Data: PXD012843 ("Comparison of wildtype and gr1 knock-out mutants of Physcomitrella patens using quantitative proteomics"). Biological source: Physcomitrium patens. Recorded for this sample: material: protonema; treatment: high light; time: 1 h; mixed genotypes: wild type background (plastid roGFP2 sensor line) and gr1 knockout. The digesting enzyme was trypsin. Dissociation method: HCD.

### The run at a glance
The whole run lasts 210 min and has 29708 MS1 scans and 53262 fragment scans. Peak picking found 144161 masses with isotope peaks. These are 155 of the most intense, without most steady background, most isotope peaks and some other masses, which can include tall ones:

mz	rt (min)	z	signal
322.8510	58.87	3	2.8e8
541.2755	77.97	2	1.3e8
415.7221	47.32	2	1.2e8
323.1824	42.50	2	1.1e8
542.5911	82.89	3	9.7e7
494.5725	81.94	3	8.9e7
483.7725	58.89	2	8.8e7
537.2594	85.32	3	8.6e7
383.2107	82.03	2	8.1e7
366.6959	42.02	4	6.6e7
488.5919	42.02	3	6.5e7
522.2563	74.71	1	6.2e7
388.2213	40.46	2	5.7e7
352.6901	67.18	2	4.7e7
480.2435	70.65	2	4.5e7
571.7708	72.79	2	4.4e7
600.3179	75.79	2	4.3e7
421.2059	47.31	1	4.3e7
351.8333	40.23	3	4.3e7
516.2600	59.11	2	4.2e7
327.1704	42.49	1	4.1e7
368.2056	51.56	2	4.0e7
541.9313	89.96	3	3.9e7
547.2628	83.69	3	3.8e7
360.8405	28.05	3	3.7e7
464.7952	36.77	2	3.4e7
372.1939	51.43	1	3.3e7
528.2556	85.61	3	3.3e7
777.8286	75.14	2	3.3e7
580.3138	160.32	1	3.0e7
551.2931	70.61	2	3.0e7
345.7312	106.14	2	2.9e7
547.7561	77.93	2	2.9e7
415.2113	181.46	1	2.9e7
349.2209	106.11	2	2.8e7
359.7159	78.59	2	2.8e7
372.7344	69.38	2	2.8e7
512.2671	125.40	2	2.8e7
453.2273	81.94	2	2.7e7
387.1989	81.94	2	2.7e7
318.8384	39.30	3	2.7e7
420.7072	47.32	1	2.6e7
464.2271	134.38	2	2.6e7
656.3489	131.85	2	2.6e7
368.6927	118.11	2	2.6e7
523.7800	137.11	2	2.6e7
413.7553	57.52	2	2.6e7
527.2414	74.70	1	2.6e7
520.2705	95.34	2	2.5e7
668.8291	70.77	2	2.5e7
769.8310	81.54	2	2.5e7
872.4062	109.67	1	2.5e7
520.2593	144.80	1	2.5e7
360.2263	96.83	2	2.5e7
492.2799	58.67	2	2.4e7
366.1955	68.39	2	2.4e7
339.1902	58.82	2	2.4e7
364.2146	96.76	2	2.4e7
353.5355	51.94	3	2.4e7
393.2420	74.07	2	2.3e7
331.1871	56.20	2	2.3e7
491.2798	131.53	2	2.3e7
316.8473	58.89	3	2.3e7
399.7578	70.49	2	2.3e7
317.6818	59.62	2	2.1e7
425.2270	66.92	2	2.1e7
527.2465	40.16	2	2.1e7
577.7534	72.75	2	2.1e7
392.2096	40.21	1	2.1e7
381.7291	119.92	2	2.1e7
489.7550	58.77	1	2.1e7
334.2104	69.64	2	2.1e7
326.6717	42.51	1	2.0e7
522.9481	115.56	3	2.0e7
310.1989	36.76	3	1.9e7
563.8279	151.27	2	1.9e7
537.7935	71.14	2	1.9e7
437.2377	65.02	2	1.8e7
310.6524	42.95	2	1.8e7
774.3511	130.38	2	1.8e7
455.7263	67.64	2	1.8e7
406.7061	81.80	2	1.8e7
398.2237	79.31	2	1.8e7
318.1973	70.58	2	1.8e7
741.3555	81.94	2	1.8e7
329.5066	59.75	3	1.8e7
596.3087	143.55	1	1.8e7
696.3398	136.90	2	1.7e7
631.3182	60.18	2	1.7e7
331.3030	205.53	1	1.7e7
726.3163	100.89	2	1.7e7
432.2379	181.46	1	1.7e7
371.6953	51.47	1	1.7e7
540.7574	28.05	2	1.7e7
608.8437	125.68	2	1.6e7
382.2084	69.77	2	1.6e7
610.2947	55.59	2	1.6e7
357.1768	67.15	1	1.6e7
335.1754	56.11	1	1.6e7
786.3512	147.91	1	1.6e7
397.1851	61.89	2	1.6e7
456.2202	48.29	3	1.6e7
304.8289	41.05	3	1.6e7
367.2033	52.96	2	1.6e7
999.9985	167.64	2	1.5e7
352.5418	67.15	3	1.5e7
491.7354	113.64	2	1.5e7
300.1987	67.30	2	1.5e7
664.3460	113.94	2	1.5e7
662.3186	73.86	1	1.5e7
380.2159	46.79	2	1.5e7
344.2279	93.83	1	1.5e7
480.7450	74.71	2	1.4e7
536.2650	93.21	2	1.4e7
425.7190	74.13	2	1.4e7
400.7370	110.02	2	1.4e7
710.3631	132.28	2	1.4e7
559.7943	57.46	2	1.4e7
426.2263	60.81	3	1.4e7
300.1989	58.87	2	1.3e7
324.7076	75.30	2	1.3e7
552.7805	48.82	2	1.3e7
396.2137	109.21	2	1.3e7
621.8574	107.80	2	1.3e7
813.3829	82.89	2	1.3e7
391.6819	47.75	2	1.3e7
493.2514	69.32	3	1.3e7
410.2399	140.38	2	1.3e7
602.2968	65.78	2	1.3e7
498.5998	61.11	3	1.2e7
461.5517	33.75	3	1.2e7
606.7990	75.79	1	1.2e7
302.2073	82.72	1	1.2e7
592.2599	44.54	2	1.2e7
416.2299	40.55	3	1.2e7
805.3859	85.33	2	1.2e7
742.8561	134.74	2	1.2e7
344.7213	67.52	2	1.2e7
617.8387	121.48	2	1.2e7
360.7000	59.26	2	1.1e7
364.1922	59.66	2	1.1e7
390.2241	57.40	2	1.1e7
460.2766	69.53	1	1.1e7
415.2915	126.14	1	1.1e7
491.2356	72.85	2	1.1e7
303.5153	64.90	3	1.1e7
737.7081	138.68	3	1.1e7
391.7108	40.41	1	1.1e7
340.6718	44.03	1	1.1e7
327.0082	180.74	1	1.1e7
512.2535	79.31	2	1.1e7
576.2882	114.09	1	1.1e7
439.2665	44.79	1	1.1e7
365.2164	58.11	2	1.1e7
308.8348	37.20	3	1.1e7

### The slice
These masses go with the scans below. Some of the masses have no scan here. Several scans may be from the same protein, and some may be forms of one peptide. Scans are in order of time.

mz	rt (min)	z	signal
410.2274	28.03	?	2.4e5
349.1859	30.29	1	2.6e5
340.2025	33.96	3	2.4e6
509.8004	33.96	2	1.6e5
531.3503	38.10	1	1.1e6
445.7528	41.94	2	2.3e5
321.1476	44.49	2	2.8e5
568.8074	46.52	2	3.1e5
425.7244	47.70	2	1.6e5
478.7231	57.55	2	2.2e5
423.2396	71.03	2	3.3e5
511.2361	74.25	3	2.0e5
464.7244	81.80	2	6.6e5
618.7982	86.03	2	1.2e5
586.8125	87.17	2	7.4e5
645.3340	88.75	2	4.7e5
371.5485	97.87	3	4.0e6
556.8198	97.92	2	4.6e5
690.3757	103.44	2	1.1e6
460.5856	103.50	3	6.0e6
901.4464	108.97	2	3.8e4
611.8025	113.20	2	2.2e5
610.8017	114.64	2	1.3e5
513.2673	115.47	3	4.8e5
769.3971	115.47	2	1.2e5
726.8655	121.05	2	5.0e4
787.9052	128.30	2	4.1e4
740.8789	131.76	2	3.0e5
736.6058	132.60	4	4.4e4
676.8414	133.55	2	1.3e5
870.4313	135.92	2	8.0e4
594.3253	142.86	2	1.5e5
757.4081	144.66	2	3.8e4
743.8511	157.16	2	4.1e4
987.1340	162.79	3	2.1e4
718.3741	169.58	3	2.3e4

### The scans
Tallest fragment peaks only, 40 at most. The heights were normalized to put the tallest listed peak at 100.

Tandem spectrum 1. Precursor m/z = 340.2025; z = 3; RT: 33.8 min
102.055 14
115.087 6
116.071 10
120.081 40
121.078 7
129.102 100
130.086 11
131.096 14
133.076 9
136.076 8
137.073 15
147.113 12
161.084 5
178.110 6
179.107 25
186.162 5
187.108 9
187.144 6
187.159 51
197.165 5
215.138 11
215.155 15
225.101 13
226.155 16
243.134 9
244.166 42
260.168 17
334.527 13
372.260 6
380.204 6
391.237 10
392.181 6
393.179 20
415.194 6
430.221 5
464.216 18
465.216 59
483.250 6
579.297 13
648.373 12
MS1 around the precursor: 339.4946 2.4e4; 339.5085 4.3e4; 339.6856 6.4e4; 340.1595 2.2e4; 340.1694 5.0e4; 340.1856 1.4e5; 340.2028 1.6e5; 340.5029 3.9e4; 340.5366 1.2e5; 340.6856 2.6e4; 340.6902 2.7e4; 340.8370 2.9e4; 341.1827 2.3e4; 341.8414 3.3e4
Best candidate: KLEEFKPK, 99%
Protein: Cysteine proteinase inhibitor (LOC112286861, A9TIJ2)
Interpreted peaks: {"y1 +K": 147.113, "y2 +P": 244.166, "y3 +K": 372.260, "y4++ +F": 260.168, "y5 +E": 648.373, "y1-H2O": 129.102, "y1-NH3": 130.086, "y2-H2O": 226.155, "y6-H2O++": 380.204, "b4-NH3": 483.250, "p-NH3+++": 334.527, "immonium E": 102.055, "immonium F": 120.081}

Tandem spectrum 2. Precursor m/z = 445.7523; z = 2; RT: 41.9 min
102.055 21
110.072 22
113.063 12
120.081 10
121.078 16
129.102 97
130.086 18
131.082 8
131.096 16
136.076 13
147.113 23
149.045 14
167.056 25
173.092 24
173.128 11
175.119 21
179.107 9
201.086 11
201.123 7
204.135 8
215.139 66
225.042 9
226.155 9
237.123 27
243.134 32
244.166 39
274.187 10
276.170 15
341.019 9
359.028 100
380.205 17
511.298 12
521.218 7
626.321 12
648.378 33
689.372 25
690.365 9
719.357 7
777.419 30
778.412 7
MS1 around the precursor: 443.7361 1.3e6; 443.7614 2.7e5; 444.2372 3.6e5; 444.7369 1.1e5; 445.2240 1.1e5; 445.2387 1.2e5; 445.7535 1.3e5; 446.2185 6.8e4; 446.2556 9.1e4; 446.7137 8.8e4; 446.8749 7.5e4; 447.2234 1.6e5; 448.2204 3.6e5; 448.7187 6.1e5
Against scan 1, the neutral mass is about 128.10 Da lighter. The peaks in common include scan 1's y1, y2 and y5.
Best candidate: LEEFKPK, 95%
Protein: Cysteine proteinase inhibitor (LOC112286861, A9TIJ2)
Interpreted peaks: {"y1 +K": 147.113, "y2 +P": 244.166, "y5 +EFK": 648.378, "y6 +E": 777.419, "b2 +LE": 243.134, "y1-H2O": 129.102, "y1-NH3": 130.086, "y2-H2O": 226.155, "y6-H2O++": 380.205, "a2": 215.139, "immonium E": 102.055, "immonium F": 120.081}

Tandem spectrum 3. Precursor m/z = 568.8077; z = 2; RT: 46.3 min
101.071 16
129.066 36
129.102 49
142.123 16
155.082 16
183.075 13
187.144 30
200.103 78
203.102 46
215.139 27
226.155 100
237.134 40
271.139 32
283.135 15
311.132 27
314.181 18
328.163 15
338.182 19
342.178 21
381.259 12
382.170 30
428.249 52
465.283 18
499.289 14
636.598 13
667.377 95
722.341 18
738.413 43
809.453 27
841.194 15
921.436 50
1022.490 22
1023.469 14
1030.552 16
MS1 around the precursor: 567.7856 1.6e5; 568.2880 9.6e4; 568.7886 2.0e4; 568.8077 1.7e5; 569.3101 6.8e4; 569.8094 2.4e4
Best candidate: GAAQAAPAAPKPS, 99%
Protein: Dihydrolipoamide acetyltransferase component of pyruvate dehydrogenase complex (LOC112279806, A0A2K1KW62)
Interpreted peaks: {"y2 +PS": 203.102, "y4 +PK": 428.249, "y5 +A": 499.289, "y7 +PA": 667.377, "y8 +A": 738.413, "y9 +A": 809.453, "b2 +GA": 129.066, "b3 +A": 200.103, "b4 +Q": 328.163, "b4-NH3": 311.132, "b5-NH3": 382.170, "a2": 101.071, "internal PK": 226.155, "internal AAQ": 271.139, "internal AAQA": 342.178, "internal PAAPK": 465.283}

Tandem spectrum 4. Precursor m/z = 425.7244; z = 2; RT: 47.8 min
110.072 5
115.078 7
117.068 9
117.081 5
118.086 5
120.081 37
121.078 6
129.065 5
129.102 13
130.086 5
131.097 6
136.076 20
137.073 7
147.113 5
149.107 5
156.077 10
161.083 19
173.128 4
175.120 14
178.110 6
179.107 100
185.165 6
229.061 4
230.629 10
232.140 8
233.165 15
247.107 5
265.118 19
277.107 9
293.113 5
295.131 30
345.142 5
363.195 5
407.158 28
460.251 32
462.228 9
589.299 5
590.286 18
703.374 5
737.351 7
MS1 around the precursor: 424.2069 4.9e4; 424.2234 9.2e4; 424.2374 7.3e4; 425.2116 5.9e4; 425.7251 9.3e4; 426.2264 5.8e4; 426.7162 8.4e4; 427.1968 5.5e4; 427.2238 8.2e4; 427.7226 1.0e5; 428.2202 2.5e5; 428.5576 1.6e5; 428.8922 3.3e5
Best candidate: FLQTEGR, 90%
Protein: PX domain-containing protein (LOC112278898, A0A2K1L4A0)
Interpreted peaks: {"y1 +R": 175.120, "y2 +G": 232.140, "y4 +TE": 462.228, "y5 +Q": 590.286, "y6 +L": 703.374, "a2": 233.165, "immonium F": 120.081}

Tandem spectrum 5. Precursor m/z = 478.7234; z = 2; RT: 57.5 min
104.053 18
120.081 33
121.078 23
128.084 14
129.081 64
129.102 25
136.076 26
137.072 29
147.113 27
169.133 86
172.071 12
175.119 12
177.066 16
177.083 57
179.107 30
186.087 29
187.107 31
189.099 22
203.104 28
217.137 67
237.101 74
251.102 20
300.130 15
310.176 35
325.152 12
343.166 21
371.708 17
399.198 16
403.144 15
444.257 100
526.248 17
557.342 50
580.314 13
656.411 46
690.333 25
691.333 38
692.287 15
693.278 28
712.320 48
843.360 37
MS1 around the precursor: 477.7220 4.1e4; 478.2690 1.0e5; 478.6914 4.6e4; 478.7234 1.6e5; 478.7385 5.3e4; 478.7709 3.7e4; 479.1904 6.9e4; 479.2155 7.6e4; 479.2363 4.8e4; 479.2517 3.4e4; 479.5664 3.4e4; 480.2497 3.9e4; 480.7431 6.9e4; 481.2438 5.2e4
Best candidate: IMADTDYK, 99%
Protein: L-lactate dehydrogenase (LOC112275383, A0A2K1INA9)
Interpreted peaks: {"y1 +K": 147.113, "y2 +Y": 310.176, "y4 +TD": 526.248, "y6 +AD": 712.320, "y7 +M": 843.360, "y1-H2O": 129.102, "a2": 217.137, "internal ADTD": 403.144, "immonium M": 104.053, "immonium Y": 136.076}

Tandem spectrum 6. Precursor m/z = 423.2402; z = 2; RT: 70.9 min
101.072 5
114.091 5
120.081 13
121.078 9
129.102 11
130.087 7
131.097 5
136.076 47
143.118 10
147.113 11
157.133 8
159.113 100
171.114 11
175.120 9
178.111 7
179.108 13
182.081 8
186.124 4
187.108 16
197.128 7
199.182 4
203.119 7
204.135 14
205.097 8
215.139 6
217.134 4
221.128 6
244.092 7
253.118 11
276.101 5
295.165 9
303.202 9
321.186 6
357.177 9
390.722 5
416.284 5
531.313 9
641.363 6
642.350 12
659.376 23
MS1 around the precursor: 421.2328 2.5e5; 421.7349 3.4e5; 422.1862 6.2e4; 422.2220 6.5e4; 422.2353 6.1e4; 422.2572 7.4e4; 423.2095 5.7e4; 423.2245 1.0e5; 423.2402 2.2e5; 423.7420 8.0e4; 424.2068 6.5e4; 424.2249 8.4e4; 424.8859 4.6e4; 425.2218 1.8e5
Best candidate: SVQDLVGK, 99%
Protein: Carbamoyl phosphate synthase small chain, chloroplastic (LOC112285193, A0A2K1KB00)
Interpreted peaks: {"y1 +K": 147.113, "y2 +G": 204.135, "y3 +V": 303.202, "y4 +L": 416.284, "y5 +D": 531.313, "y6 +Q": 659.376, "b2 +SV": 187.108, "b6": 642.350, "y1-H2O": 129.102, "y1-NH3": 130.087, "y2-H2O": 186.124, "y6-H2O": 641.363, "y6-H2O++": 321.186, "a2": 159.113, "internal QD": 244.092, "internal QDL": 357.177, "immonium Q": 101.072}

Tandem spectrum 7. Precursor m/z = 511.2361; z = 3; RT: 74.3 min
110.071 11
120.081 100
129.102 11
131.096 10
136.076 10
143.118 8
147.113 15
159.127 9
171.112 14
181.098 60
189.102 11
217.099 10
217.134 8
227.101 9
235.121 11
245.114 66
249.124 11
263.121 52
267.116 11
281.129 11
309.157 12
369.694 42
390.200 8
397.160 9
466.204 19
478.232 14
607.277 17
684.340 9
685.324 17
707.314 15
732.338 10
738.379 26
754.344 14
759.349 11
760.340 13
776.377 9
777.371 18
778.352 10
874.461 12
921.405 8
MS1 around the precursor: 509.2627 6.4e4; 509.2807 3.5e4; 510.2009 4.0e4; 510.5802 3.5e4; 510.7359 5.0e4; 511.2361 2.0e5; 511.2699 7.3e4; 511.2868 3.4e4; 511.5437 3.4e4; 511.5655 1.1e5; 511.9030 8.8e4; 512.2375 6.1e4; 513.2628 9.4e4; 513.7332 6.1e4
Best candidate: AGEHAPGSAFEMAEK, 90%
Protein: L-lactate dehydrogenase (LOC112275383, A0A2K1INA9)
Interpreted peaks: {"y1 +K": 147.113, "y4 +MAE": 478.232, "y5 +E": 607.277, "y6 +F": 754.344, "b5": 466.204, "b8 +PGS": 707.314, "b9 +A": 778.352, "y1-H2O": 129.102, "b9-H2O": 760.340, "immonium H": 110.071, "immonium F": 120.081}

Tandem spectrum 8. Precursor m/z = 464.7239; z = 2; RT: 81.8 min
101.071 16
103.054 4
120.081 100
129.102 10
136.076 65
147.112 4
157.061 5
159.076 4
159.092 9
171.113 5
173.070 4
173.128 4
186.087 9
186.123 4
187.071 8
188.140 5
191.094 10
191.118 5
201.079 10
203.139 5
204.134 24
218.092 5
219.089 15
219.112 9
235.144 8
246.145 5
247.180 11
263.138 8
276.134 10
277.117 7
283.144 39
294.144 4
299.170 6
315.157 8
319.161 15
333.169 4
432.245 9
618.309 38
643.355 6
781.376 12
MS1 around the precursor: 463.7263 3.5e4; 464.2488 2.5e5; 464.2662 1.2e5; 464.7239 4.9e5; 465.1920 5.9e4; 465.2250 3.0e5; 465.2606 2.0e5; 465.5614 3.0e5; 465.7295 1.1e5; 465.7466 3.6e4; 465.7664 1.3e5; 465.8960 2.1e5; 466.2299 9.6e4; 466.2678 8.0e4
Best candidate: FYGELDGK, 99%
Protein: Polyunsaturated fatty acid specific elongation enzyme 1 (PSE1, Q8S4Q5)
Interpreted peaks: {"y1 +K": 147.112, "y2 +G": 204.134, "y3 +D": 319.161, "y4 +L": 432.245, "y6 +GE": 618.309, "y7 +Y": 781.376, "y1-H2O": 129.102, "y2-H2O": 186.123, "a2": 283.144, "internal GE-CO": 159.076, "internal GE": 187.071, "immonium F": 120.081, "immonium Y": 136.076}

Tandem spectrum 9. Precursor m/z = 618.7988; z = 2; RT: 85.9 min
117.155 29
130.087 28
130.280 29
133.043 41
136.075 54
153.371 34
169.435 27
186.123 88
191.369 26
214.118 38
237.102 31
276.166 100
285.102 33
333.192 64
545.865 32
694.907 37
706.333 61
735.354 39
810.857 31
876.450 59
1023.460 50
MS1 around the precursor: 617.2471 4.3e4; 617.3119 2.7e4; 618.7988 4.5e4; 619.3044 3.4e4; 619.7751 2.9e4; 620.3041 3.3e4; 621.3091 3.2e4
Best candidate: NVM[+15.9949]GISDIDTR, 90%
Protein: Carbamoyl phosphate synthase small chain, chloroplastic (LOC112285193, A0A2K1KB00)
Interpreted peaks: {"y2 +TR": 276.166, "y6": 706.333, "b2 +NV": 214.118, "a2": 186.123}

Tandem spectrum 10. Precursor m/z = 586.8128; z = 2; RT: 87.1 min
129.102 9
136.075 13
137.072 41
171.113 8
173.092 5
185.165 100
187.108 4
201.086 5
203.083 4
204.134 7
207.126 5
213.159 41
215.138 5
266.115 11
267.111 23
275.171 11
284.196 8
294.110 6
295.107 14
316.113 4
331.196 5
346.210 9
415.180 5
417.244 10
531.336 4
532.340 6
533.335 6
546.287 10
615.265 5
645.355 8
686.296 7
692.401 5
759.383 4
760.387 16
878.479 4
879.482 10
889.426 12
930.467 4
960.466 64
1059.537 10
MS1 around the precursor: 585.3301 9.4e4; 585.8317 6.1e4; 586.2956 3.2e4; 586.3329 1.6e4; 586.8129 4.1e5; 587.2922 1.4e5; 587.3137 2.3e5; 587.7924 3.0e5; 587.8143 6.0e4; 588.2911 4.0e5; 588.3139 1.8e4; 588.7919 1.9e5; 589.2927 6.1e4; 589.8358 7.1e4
Best candidate: IVAEDVEAAAGK, 99%
Protein: Dihydrolipoamide acetyltransferase component of pyruvate dehydrogenase complex (LOC112279806, A0A2K1KW62)
Interpreted peaks: {"y2 +GK": 204.134, "y3 +A": 275.171, "y4 +A": 346.210, "y5 +A": 417.244, "y6 +E": 546.287, "y7 +V": 645.355, "y8 +D": 760.387, "y9 +E": 889.426, "y10 +A": 960.466, "y11 +V": 1059.537, "b2 +IV": 213.159, "b3 +A": 284.196, "y1-H2O": 129.102, "y2-NH3": 187.108, "a2": 185.165, "internal VA": 171.113, "internal AE-CO": 173.092, "internal AE": 201.086, "internal AED": 316.113, "internal VAED": 415.180}

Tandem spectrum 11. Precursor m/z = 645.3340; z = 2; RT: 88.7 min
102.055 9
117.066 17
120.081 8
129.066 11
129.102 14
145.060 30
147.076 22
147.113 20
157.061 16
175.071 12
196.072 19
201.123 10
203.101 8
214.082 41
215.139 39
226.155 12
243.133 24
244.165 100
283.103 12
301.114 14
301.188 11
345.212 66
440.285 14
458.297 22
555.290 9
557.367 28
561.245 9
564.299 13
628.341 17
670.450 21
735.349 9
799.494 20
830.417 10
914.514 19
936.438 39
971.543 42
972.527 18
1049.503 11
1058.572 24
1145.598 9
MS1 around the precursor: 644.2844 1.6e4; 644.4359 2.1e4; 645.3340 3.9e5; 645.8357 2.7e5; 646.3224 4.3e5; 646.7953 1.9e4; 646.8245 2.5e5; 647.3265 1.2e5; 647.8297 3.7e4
Best candidate: GSSSGDEIVLTPK, 99%
Protein: Uncharacterized protein (LOC112277050, A0A7I4CL31)
Interpreted peaks: {"y1 +K": 147.113, "y2 +P": 244.165, "y3 +T": 345.212, "y4 +L": 458.297, "y5 +V": 557.367, "y6 +I": 670.450, "y7 +E": 799.494, "y8 +D": 914.514, "y9 +G": 971.543, "y10 +S": 1058.572, "y11 +S": 1145.598, "b2 +GS": 145.060, "y1-H2O": 129.102, "y2-H2O": 226.155, "y4-H2O": 440.285, "y11-H2O++": 564.299, "b3-H2O": 214.082, "b4-H2O": 301.114, "a2": 117.066, "internal SS-CO": 147.076, "internal SS-H2O": 157.061, "internal SS": 175.071, "internal LT": 215.139, "internal EI": 243.133, "immonium E": 102.055}

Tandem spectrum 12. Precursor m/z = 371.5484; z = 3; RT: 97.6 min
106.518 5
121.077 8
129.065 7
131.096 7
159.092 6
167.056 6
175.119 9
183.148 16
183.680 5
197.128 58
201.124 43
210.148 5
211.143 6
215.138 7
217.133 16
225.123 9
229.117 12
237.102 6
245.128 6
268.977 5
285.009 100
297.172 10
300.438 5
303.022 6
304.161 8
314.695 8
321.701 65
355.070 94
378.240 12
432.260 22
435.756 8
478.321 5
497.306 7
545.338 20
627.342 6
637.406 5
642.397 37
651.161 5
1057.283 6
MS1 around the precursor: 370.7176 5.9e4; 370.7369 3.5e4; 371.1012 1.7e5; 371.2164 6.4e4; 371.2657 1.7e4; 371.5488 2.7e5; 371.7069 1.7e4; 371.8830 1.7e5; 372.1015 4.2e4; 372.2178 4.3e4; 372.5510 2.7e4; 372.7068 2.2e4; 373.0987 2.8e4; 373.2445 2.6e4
Best candidate: ELDLPLKER, 99%
Protein: Uncharacterized protein (LOC112290888, A9T876)
Interpreted peaks: {"y1 +R": 175.119, "y2 +E": 304.161, "y3 +K": 432.260, "y4 +L": 545.338, "y5 +P": 642.397, "y5++": 321.701, "y6++ +L": 378.240, "y7++ +D": 435.756, "b2-H2O": 225.123, "a2": 215.138}

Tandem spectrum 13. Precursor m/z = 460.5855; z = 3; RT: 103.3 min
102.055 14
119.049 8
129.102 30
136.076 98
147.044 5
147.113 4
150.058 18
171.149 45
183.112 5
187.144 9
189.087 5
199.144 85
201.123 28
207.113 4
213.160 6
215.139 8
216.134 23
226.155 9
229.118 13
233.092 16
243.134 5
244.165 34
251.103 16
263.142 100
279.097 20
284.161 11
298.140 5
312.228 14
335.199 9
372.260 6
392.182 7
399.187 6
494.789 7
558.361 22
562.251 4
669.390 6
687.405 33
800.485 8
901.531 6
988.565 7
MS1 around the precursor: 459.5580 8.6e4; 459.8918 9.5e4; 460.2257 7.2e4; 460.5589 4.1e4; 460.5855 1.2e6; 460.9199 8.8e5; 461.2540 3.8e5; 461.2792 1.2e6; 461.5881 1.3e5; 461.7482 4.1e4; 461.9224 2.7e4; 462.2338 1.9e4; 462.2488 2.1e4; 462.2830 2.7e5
Best candidate: YDLSTIEVSKPK, 99%
Protein: Uncharacterized protein (LOC112290888, A9T876)
Interpreted peaks: {"y1 +K": 147.113, "y2 +P": 244.165, "y3 +K": 372.260, "y5 +VS": 558.361, "y6 +E": 687.405, "y7 +I": 800.485, "y8 +T": 901.531, "y9 +S": 988.565, "y9++": 494.789, "b2 +YD": 279.097, "b3 +L": 392.182, "y1-H2O": 129.102, "y2-H2O": 226.155, "y6-H2O": 669.390, "y6-H2O++": 335.199, "b5-H2O": 562.251, "a2": 251.103, "immonium E": 102.055, "immonium Y": 136.076}

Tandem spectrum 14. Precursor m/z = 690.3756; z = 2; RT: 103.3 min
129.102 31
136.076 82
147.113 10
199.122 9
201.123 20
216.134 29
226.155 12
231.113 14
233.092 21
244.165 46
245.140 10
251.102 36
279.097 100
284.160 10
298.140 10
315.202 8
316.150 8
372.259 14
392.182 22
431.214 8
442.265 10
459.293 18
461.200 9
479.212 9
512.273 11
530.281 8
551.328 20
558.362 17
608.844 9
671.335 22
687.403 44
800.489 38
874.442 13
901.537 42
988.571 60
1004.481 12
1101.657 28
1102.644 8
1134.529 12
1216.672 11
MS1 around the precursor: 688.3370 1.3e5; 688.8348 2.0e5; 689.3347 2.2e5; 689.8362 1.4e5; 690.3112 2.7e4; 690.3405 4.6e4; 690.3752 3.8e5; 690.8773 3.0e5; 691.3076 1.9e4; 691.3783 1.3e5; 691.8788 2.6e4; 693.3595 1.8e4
Same neutral mass as scan 13, at another charge and at about the same time. Shared peaks include scan 13's y1, y2, y3, y5, y6, y7, y8 and y9.
Best candidate: YDLSTIEVSKPK, 99%
Protein: Uncharacterized protein (LOC112290888, A9T876)
Interpreted peaks: {"y1 +K": 147.113, "y2 +P": 244.165, "y3 +K": 372.259, "y4 +S": 459.293, "y5 +V": 558.362, "y6 +E": 687.403, "y7 +I": 800.489, "y8 +T": 901.537, "y9 +S": 988.571, "y10 +L": 1101.657, "y10++": 551.328, "y11 +D": 1216.672, "y11++": 608.844, "b2 +YD": 279.097, "b3 +L": 392.182, "b4 +S": 479.212, "y1-H2O": 129.102, "y2-H2O": 226.155, "y4-NH3": 442.265, "b4-H2O": 461.200, "a2": 251.102, "internal LS": 201.123, "internal SK": 216.134, "internal DLS-H2O": 298.140, "internal VSK": 315.202, "internal DLS": 316.150, "internal STIE": 431.214, "immonium Y": 136.076}

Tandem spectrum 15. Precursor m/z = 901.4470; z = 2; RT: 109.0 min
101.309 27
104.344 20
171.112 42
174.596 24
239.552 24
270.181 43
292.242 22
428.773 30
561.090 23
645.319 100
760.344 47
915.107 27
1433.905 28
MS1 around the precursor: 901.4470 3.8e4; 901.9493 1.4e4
Best candidate: VAVASTGDELVDPQDGTK, 60%
Protein: Molybdopterin biosynthesis protein CNX1 (LOC112291560, A0A2K1JGA1), if the peptide is right
Interpreted peaks: {"y6": 645.319, "y7 +D": 760.344, "b2 +VA": 171.112, "b3 +V": 270.181}

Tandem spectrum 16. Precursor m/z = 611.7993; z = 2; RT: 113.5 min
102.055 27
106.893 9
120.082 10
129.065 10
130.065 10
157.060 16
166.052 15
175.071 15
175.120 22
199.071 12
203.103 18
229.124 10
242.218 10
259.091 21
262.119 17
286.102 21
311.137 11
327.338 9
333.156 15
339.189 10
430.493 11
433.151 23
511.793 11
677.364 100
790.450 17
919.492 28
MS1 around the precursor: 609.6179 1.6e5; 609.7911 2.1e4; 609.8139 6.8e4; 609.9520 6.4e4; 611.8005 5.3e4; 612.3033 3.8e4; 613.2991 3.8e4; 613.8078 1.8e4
Best candidate: SSEELPEYLR, 99%
Protein: Carbamoyl phosphate synthase small chain, chloroplastic (LOC112285193, A0A2K1KB00)
Interpreted peaks: {"y1 +R": 175.120, "y5": 677.364, "y5++": 339.189, "y6 +L": 790.450, "y7 +E": 919.492, "b2 +SS": 175.071, "b4 +EE": 433.151, "b2-H2O": 157.060, "b3-H2O": 286.102, "immonium E": 102.055}

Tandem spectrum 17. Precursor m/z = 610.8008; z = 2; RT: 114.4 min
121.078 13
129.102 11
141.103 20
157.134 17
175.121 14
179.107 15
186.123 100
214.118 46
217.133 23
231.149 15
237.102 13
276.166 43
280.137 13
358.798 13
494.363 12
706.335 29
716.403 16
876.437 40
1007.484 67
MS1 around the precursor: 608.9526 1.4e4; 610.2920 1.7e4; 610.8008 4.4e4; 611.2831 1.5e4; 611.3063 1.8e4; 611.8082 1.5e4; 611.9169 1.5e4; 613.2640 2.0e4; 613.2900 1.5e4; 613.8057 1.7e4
Relative to scan 9, this peptide measures about 16.00 Da lighter. The peaks in common include that scan's b2, y2 and y6.
Best candidate: NVMGISDIDTR, 99%
Protein: Carbamoyl phosphate synthase small chain, chloroplastic (LOC112285193, A0A2K1KB00)
Interpreted peaks: {"y1 +R": 175.121, "y2 +T": 276.166, "y6": 706.335, "y8 +GI": 876.437, "y9 +M": 1007.484, "b2 +NV": 214.118, "a2": 186.123}

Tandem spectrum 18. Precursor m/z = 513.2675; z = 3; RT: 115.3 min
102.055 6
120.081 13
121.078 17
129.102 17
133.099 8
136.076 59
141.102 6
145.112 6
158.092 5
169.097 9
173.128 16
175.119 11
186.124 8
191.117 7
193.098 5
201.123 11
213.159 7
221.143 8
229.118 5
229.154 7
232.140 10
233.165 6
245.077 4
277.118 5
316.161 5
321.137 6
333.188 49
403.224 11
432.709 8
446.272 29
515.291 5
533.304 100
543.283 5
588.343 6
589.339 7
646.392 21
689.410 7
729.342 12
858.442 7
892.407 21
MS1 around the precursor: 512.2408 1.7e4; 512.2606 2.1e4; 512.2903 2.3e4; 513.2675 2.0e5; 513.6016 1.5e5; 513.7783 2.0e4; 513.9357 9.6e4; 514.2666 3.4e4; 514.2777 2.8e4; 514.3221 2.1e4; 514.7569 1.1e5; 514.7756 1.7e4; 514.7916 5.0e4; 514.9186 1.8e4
Best candidate: GKLDEEGYLSLTGR, 99%
Protein: Uncharacterized protein (LOC112277050, A0A7I4CL31)
Interpreted peaks: {"y1 +R": 175.119, "y2 +G": 232.140, "y3 +T": 333.188, "y4 +L": 446.272, "y5 +S": 533.304, "y6 +L": 646.392, "b2 +GK": 186.124, "b5 +LDE": 543.283, "b7 +EG": 729.342, "b8 +Y": 892.407, "y1-NH3": 158.092, "y3-NH3": 316.161, "y5-H2O": 515.291, "b2-NH3": 169.097, "b3-H2O++": 141.102, "internal LS-CO": 173.128, "internal LS": 201.123, "internal LD": 229.118, "internal DE": 245.077, "immonium E": 102.055, "immonium Y": 136.076}

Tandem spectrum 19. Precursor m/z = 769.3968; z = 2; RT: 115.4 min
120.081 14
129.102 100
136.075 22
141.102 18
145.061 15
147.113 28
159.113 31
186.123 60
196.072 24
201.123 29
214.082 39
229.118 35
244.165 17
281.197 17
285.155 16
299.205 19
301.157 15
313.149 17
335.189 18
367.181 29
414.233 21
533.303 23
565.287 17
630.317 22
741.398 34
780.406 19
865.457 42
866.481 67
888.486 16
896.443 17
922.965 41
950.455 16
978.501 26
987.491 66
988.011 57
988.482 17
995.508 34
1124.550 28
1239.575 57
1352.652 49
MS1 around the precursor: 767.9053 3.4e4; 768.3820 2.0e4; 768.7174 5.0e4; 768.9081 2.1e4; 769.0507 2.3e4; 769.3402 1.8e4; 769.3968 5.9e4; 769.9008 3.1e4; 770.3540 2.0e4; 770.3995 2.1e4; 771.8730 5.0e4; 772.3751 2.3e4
Best candidate: GKLDEEGYLSLTGR, 90%
Protein: Uncharacterized protein (LOC112277050, A0A7I4CL31)
Interpreted peaks: {"y5": 533.303, "y8 +GYL": 866.481, "y9 +E": 995.508, "y10 +E": 1124.550, "y11 +D": 1239.575, "y12 +L": 1352.652, "b2 +GK": 186.123, "b3 +L": 299.205, "b4 +D": 414.233, "y9-NH3": 978.501, "b3-H2O": 281.197, "b9-H2O": 987.491, "immonium Y": 136.075}

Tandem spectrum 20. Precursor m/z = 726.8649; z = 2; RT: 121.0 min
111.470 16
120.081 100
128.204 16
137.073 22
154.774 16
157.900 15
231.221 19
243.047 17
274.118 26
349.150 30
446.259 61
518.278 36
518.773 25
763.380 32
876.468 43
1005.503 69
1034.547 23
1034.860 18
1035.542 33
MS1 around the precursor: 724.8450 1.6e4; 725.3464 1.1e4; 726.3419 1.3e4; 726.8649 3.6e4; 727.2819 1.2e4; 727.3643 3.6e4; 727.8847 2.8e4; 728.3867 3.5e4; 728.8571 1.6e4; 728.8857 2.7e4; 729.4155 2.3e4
Best candidate: GSFGVELTDTPTTK, 90%
Protein: Polyunsaturated fatty acid specific elongation enzyme 1 (PSE1, Q8S4Q5)
Interpreted peaks: {"y4": 446.259, "y7 +TDT": 763.380, "y8 +L": 876.468, "y9 +E": 1005.503, "b4": 349.150, "b3-H2O": 274.118, "immonium F": 120.081}

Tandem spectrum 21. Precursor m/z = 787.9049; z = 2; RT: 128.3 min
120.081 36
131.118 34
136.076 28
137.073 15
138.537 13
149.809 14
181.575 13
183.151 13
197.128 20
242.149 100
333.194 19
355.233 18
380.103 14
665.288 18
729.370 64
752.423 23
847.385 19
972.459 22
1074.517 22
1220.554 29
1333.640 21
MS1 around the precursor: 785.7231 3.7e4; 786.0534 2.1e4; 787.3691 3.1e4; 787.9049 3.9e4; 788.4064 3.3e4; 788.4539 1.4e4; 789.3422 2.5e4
Best candidate: IQIFTNEPVTC[+57.0215]PR, 90%
Protein: Subtilisin-like protease (LOC112295146, A0A2K1J0K0)
Interpreted peaks: {"y6": 729.370, "y8 +NE": 972.459, "y10 +FT": 1220.554, "y11 +I": 1333.640, "b2 +IQ": 242.149, "b3 +I": 355.233, "internal PV": 197.128, "immonium F": 120.081}

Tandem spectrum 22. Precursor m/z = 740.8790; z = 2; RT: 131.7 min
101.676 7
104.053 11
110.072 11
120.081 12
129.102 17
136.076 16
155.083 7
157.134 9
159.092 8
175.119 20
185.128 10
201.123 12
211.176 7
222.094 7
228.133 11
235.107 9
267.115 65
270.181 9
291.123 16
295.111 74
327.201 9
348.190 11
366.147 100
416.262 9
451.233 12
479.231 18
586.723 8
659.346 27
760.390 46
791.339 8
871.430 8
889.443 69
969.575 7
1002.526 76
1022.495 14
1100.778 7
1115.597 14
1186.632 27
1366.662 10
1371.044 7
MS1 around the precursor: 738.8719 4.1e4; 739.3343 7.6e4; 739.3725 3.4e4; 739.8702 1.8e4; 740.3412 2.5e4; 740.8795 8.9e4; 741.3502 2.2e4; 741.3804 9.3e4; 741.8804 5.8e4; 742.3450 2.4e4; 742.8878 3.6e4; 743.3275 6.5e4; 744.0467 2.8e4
Best candidate: MYAIIETGGEQLR, 99%
Protein: Large ribosomal subunit protein bL21c (rpl21, Q6YXQ5)
Interpreted peaks: {"y1 +R": 175.119, "y3 +QL": 416.262, "y6 +GGE": 659.346, "y7 +T": 760.390, "y8 +E": 889.443, "y9 +I": 1002.526, "y10 +I": 1115.597, "y11 +A": 1186.632, "b2 +MY": 295.111, "b3 +A": 366.147, "b4 +I": 479.231, "y8-H2O": 871.430, "a2": 267.115, "a4": 451.233, "internal AI-CO": 157.134, "internal AI": 185.128, "internal YA": 235.107, "internal YAI": 348.190, "immonium M": 104.053, "immonium Y": 136.076}

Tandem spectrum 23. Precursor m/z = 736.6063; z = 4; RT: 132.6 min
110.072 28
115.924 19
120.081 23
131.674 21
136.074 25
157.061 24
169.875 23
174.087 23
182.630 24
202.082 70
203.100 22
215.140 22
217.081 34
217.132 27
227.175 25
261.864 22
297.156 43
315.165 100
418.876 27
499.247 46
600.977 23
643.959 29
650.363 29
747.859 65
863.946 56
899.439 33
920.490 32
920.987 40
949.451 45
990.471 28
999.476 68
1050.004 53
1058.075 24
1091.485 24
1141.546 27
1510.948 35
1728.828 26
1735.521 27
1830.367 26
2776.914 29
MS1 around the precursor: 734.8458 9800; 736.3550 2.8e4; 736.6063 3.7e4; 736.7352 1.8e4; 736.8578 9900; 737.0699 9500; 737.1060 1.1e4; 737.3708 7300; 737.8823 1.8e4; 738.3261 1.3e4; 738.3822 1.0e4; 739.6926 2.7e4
Best candidate: NSILTDEATTTEATPFHFGSGHVQPER at M+1, 60%
Protein: Subtilisin-like protease (LOC112295146, A0A2K1J0K0), if the peptide is right
Interpreted peaks: {"y13++": 747.859, "y18++": 999.476, "y19++ +T": 1050.004, "b2 +NS": 202.082, "b3 +I": 315.165, "y9-NH3": 949.451, "y18-H2O++": 990.471, "b3-H2O": 297.156, "a2": 174.087, "internal TT": 203.100, "internal LT": 215.140, "internal TD": 217.081, "internal IL": 227.175, "immonium H": 110.072, "immonium F": 120.081}

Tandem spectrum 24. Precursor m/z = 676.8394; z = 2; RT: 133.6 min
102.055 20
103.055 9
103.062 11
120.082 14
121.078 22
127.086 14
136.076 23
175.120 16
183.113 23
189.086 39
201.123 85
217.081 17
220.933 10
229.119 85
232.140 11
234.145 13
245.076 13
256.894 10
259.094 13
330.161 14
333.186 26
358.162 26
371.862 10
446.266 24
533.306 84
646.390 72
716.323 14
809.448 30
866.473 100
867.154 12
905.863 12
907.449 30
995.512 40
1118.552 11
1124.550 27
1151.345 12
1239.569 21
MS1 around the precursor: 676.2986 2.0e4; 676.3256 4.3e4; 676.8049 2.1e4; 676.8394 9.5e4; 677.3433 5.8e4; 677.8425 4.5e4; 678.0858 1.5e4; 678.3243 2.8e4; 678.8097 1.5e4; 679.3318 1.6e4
Relative to scan 19, the neutral mass is about 185.11 Da lighter. Recurring here: scan 19's y5, y8, y9, y10 and y11. Moved by the same mass: that scan's b4 to 229.119 (b2 here).
Best candidate: LDEEGYLSLTGR, 99%
Protein: Uncharacterized protein (LOC112277050, A0A7I4CL31)
Interpreted peaks: {"y1 +R": 175.120, "y2 +G": 232.140, "y3 +T": 333.186, "y4 +L": 446.266, "y5 +S": 533.306, "y6 +L": 646.390, "y7 +Y": 809.448, "y8 +G": 866.473, "y9 +E": 995.512, "y10 +E": 1124.550, "y11 +D": 1239.569, "b2 +LD": 229.119, "b3 +E": 358.162, "a2": 201.123, "a3": 330.161, "internal DE-CO": 217.081, "internal DE": 245.076, "internal EE": 259.094, "immonium E": 102.055, "immonium Y": 136.076}

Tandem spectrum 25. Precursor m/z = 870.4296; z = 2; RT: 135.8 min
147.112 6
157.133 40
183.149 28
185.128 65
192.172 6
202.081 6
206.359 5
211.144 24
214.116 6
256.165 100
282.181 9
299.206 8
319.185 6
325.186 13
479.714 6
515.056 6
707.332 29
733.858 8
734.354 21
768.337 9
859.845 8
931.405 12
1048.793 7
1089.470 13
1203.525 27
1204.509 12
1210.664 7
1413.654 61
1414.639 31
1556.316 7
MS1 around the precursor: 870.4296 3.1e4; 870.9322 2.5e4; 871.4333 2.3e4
Best candidate: AIAAPLNSAYTEDEFK, 99%
Protein: Uncharacterized protein (LOC112277050, A0A7I4CL31)
Interpreted peaks: {"y1 +K": 147.112, "y6": 768.337, "y7 +Y": 931.405, "y9 +SA": 1089.470, "y10 +N": 1203.525, "y12 +PL": 1413.654, "y12++": 707.332, "b2 +AI": 185.128, "b3 +A": 256.165, "a2": 157.133, "internal PL-CO": 183.149, "internal NS": 202.081, "internal PL": 211.144, "internal APL": 282.181, "internal PLN": 325.186}

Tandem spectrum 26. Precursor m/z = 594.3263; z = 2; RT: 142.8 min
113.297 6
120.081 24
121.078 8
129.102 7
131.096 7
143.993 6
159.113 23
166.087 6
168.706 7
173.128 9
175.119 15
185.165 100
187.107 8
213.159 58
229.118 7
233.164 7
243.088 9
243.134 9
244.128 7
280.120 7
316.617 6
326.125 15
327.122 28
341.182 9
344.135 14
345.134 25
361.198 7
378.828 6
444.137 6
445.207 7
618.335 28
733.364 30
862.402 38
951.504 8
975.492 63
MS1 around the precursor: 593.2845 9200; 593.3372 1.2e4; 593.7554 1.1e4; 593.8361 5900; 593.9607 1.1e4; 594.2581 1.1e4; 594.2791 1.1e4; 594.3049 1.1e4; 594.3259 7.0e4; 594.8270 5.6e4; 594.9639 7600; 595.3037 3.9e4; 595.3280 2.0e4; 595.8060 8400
Best candidate: LVLEDGSIWR, 99%
Protein: Carbamoyl phosphate synthase small chain, chloroplastic (LOC112285193, A0A2K1KB00)
Interpreted peaks: {"y1 +R": 175.119, "y2 +W": 361.198, "y5 +GSI": 618.335, "y6 +D": 733.364, "y7 +E": 862.402, "y8 +L": 975.492, "b2 +LV": 213.159, "a2": 185.165, "internal LE": 243.134}

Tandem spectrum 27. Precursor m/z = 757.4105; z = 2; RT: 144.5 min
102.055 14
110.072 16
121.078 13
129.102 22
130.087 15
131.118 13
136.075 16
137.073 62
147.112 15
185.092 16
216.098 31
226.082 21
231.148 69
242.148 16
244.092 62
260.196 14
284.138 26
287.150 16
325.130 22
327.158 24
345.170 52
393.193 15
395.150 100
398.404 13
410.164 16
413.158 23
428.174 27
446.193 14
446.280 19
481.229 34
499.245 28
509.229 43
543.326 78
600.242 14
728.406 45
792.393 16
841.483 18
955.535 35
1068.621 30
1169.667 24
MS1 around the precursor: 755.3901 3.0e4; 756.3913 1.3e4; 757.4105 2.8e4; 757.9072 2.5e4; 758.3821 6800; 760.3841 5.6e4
Best candidate: NETTINIGQPWLK, 90%
Protein: Large ribosomal subunit protein bL21c (rpl21, Q6YXQ5)
Interpreted peaks: {"y1 +K": 147.112, "y2 +L": 260.196, "y3 +W": 446.280, "y4 +P": 543.326, "y6 +GQ": 728.406, "y7 +I": 841.483, "y8 +N": 955.535, "y9 +I": 1068.621, "y10 +T": 1169.667, "b2 +NE": 244.092, "b4 +TT": 446.193, "y1-H2O": 129.102, "y1-NH3": 130.087, "b2-H2O": 226.082, "b4-H2O": 428.174, "a2": 216.098, "immonium E": 102.055}

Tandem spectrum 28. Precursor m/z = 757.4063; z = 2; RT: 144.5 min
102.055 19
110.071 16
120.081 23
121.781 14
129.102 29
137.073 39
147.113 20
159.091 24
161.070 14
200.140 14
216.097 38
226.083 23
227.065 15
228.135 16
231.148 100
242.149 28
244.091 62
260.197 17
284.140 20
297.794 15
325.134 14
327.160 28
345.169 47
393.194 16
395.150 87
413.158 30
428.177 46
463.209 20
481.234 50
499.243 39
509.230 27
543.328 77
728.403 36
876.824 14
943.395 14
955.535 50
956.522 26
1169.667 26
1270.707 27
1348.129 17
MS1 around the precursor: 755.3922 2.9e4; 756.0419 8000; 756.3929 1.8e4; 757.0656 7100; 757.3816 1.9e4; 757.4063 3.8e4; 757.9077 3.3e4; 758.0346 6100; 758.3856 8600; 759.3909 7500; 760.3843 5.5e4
Same precursor as scan 27 and at about the same time. Recurring here: that scan's b2, y1, y2, y4, y6, y8 and y10.
Best candidate: NETTINIGQPWLK, 99%
Protein: Large ribosomal subunit protein bL21c (rpl21, Q6YXQ5)
Interpreted peaks: {"y1 +K": 147.113, "y2 +L": 260.197, "y4 +PW": 543.328, "y6 +GQ": 728.403, "y8 +NI": 955.535, "y10 +TI": 1169.667, "y11 +T": 1270.707, "b2 +NE": 244.091, "y1-H2O": 129.102, "b2-H2O": 226.083, "b2-NH3": 227.065, "b4-H2O": 428.177, "a2": 216.097, "immonium E": 102.055, "immonium W": 159.091}

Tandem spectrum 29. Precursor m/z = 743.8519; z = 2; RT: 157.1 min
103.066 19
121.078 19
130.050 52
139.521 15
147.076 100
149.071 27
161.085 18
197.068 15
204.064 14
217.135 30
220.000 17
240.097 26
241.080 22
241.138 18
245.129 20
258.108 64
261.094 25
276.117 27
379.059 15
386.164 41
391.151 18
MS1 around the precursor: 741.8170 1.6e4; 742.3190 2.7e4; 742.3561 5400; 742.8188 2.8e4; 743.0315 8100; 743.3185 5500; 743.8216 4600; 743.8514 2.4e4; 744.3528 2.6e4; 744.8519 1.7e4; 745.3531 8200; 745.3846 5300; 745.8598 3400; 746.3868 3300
Best candidate: unassigned

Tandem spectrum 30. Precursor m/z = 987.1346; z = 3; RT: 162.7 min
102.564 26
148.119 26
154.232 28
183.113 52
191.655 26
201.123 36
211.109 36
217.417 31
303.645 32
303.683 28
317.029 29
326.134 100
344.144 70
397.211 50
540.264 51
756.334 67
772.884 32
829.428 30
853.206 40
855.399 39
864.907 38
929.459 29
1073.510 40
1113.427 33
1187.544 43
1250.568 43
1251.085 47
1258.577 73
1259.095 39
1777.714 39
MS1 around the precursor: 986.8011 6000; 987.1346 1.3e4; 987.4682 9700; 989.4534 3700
Best candidate: EVDVQDTNSLEIDELANFAVSEHNNR at M+1, 85%
Protein: Cysteine proteinase inhibitor (LOC112286861, A9TIJ2)
Interpreted peaks: {"y4": 540.264, "y6 +SE": 756.334, "y7 +V": 855.399, "y9 +FA": 1073.510, "y10 +N": 1187.544, "y11 +A": 1258.577, "y15++": 864.907, "b3 +EVD": 344.144, "b2-H2O": 211.109, "b3-H2O": 326.134, "a2": 201.123}

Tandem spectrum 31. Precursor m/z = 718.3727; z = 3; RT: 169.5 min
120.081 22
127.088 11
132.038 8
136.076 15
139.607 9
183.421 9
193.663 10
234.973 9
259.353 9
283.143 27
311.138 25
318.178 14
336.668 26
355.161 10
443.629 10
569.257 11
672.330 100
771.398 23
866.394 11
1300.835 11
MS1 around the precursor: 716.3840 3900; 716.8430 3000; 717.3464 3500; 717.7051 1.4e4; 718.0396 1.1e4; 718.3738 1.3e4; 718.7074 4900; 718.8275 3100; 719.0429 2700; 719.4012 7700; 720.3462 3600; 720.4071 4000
Best candidate: FYLEDANSTLLLVPGAEGNK at M+2, 60%
Protein: Uncharacterized protein (LOC112277050, A0A7I4CL31), if the peptide is right
Interpreted peaks: {"y3 +GNK": 318.178, "y7": 672.330, "y7++": 336.668, "y8 +V": 771.398, "b2 +FY": 311.138, "a2": 283.143, "internal PGAE": 355.161, "immonium F": 120.081, "immonium Y": 136.076}

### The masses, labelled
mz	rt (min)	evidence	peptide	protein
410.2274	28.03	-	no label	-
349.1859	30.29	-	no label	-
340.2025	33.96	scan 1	KLEEFKPK	Cysteine proteinase inhibitor (A9TIJ2)
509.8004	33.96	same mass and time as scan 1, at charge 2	KLEEFKPK	Cysteine proteinase inhibitor (A9TIJ2)
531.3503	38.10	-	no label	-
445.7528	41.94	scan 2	LEEFKPK	Cysteine proteinase inhibitor (A9TIJ2)
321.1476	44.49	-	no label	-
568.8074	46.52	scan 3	GAAQAAPAAPKPS	Dihydrolipoamide acetyltransferase component of pyruvate dehydrogenase complex (A0A2K1KW62)
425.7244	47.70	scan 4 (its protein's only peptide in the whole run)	FLQTEGR	PX domain-containing protein (A0A2K1L4A0) (rests on one peptide)
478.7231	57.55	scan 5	IMADTDYK	L-lactate dehydrogenase (A0A2K1INA9)
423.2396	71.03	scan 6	SVQDLVGK	Carbamoyl phosphate synthase small chain, chloroplastic (A0A2K1KB00)
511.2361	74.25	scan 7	AGEHAPGSAFEMAEK	L-lactate dehydrogenase (A0A2K1INA9)
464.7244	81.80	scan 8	FYGELDGK	PSE1
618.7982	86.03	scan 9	NVM[+15.9949]GISDIDTR	Carbamoyl phosphate synthase small chain, chloroplastic (A0A2K1KB00)
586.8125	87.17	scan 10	IVAEDVEAAAGK	Dihydrolipoamide acetyltransferase component of pyruvate dehydrogenase complex (A0A2K1KW62)
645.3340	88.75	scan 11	GSSSGDEIVLTPK	Uncharacterized protein (A0A7I4CL31)
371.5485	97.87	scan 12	ELDLPLKER	Uncharacterized protein (A9T876)
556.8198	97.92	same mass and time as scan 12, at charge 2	ELDLPLKER	Uncharacterized protein (A9T876)
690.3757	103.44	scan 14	YDLSTIEVSKPK	Uncharacterized protein (A9T876)
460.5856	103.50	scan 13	YDLSTIEVSKPK	Uncharacterized protein (A9T876)
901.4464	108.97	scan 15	VAVASTGDELVDPQDGTK (uncertain)	Molybdopterin biosynthesis protein CNX1 (A0A2K1JGA1), if the peptide is right
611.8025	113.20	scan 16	SSEELPEYLR	Carbamoyl phosphate synthase small chain, chloroplastic (A0A2K1KB00)
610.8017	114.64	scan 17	NVMGISDIDTR	Carbamoyl phosphate synthase small chain, chloroplastic (A0A2K1KB00)
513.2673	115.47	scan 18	GKLDEEGYLSLTGR	Uncharacterized protein (A0A7I4CL31)
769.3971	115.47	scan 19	GKLDEEGYLSLTGR	Uncharacterized protein (A0A7I4CL31)
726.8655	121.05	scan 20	GSFGVELTDTPTTK	PSE1
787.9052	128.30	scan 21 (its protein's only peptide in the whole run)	IQIFTNEPVTC[+57.0215]PR	Subtilisin-like protease (A0A2K1J0K0) (rests on one peptide)
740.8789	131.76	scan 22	MYAIIETGGEQLR	rpl21
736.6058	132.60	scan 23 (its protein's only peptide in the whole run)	NSILTDEATTTEATPFHFGSGHVQPER at M+1 (uncertain)	Subtilisin-like protease (A0A2K1J0K0), if the peptide is right (rests on one peptide)
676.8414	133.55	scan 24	LDEEGYLSLTGR	Uncharacterized protein (A0A7I4CL31)
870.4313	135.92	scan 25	AIAAPLNSAYTEDEFK	Uncharacterized protein (A0A7I4CL31)
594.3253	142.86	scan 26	LVLEDGSIWR	Carbamoyl phosphate synthase small chain, chloroplastic (A0A2K1KB00)
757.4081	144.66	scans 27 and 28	NETTINIGQPWLK	rpl21
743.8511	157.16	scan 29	no label	-
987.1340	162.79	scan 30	EVDVQDTNSLEIDELANFAVSEHNNR at M+1	Cysteine proteinase inhibitor (A9TIJ2)
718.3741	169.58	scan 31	FYLEDANSTLLLVPGAEGNK at M+2 (uncertain)	Uncharacterized protein (A0A7I4CL31), if the peptide is right

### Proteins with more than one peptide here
- Scans 1, 2 and 30: 3 peptides of Cysteine proteinase inhibitor (LOC112286861, A9TIJ2). These scans cover residues 7-32 and 86-93 of its 95 residues.
- Scans 3 and 10: 2 peptides of Dihydrolipoamide acetyltransferase component of pyruvate dehydrogenase complex (LOC112279806, A0A2K1KW62). These scans cover residues 141-153 and 220-231 of its 488 residues.
- Scans 5 and 7: 2 peptides of L-lactate dehydrogenase (LOC112275383, A0A2K1INA9). These scans cover residues 68-82 and 160-167 of its 416 residues.
- Scans 6, 9, 16, 17 and 26: 4 peptides of Carbamoyl phosphate synthase small chain, chloroplastic (LOC112285193, A0A2K1KB00). These scans cover residues 96-105, 183-192, 195-205 and 342-349 of its 468 residues.
- Scans 8 and 20: 2 peptides of Polyunsaturated fatty acid specific elongation enzyme 1 (PSE1, Q8S4Q5). These scans cover residues 7-14 and 24-37 of its 290 residues.
- Scans 11, 18, 19, 24 and 25: 4 peptides of Uncharacterized protein (LOC112277050, A0A7I4CL31). These scans cover residues 123-138, 179-191 and 445-458 of its 564 residues. Scan 31 may belong here too.
- Scans 12, 13 and 14: 2 peptides of Uncharacterized protein (LOC112290888, A9T876). These scans cover residues 104-112 and 162-173 of its 223 residues.
- Scans 22, 27 and 28: 2 peptides of Large ribosomal subunit protein bL21c (rpl21, Q6YXQ5). These scans cover residues 1-13 and 49-61 of its 114 residues.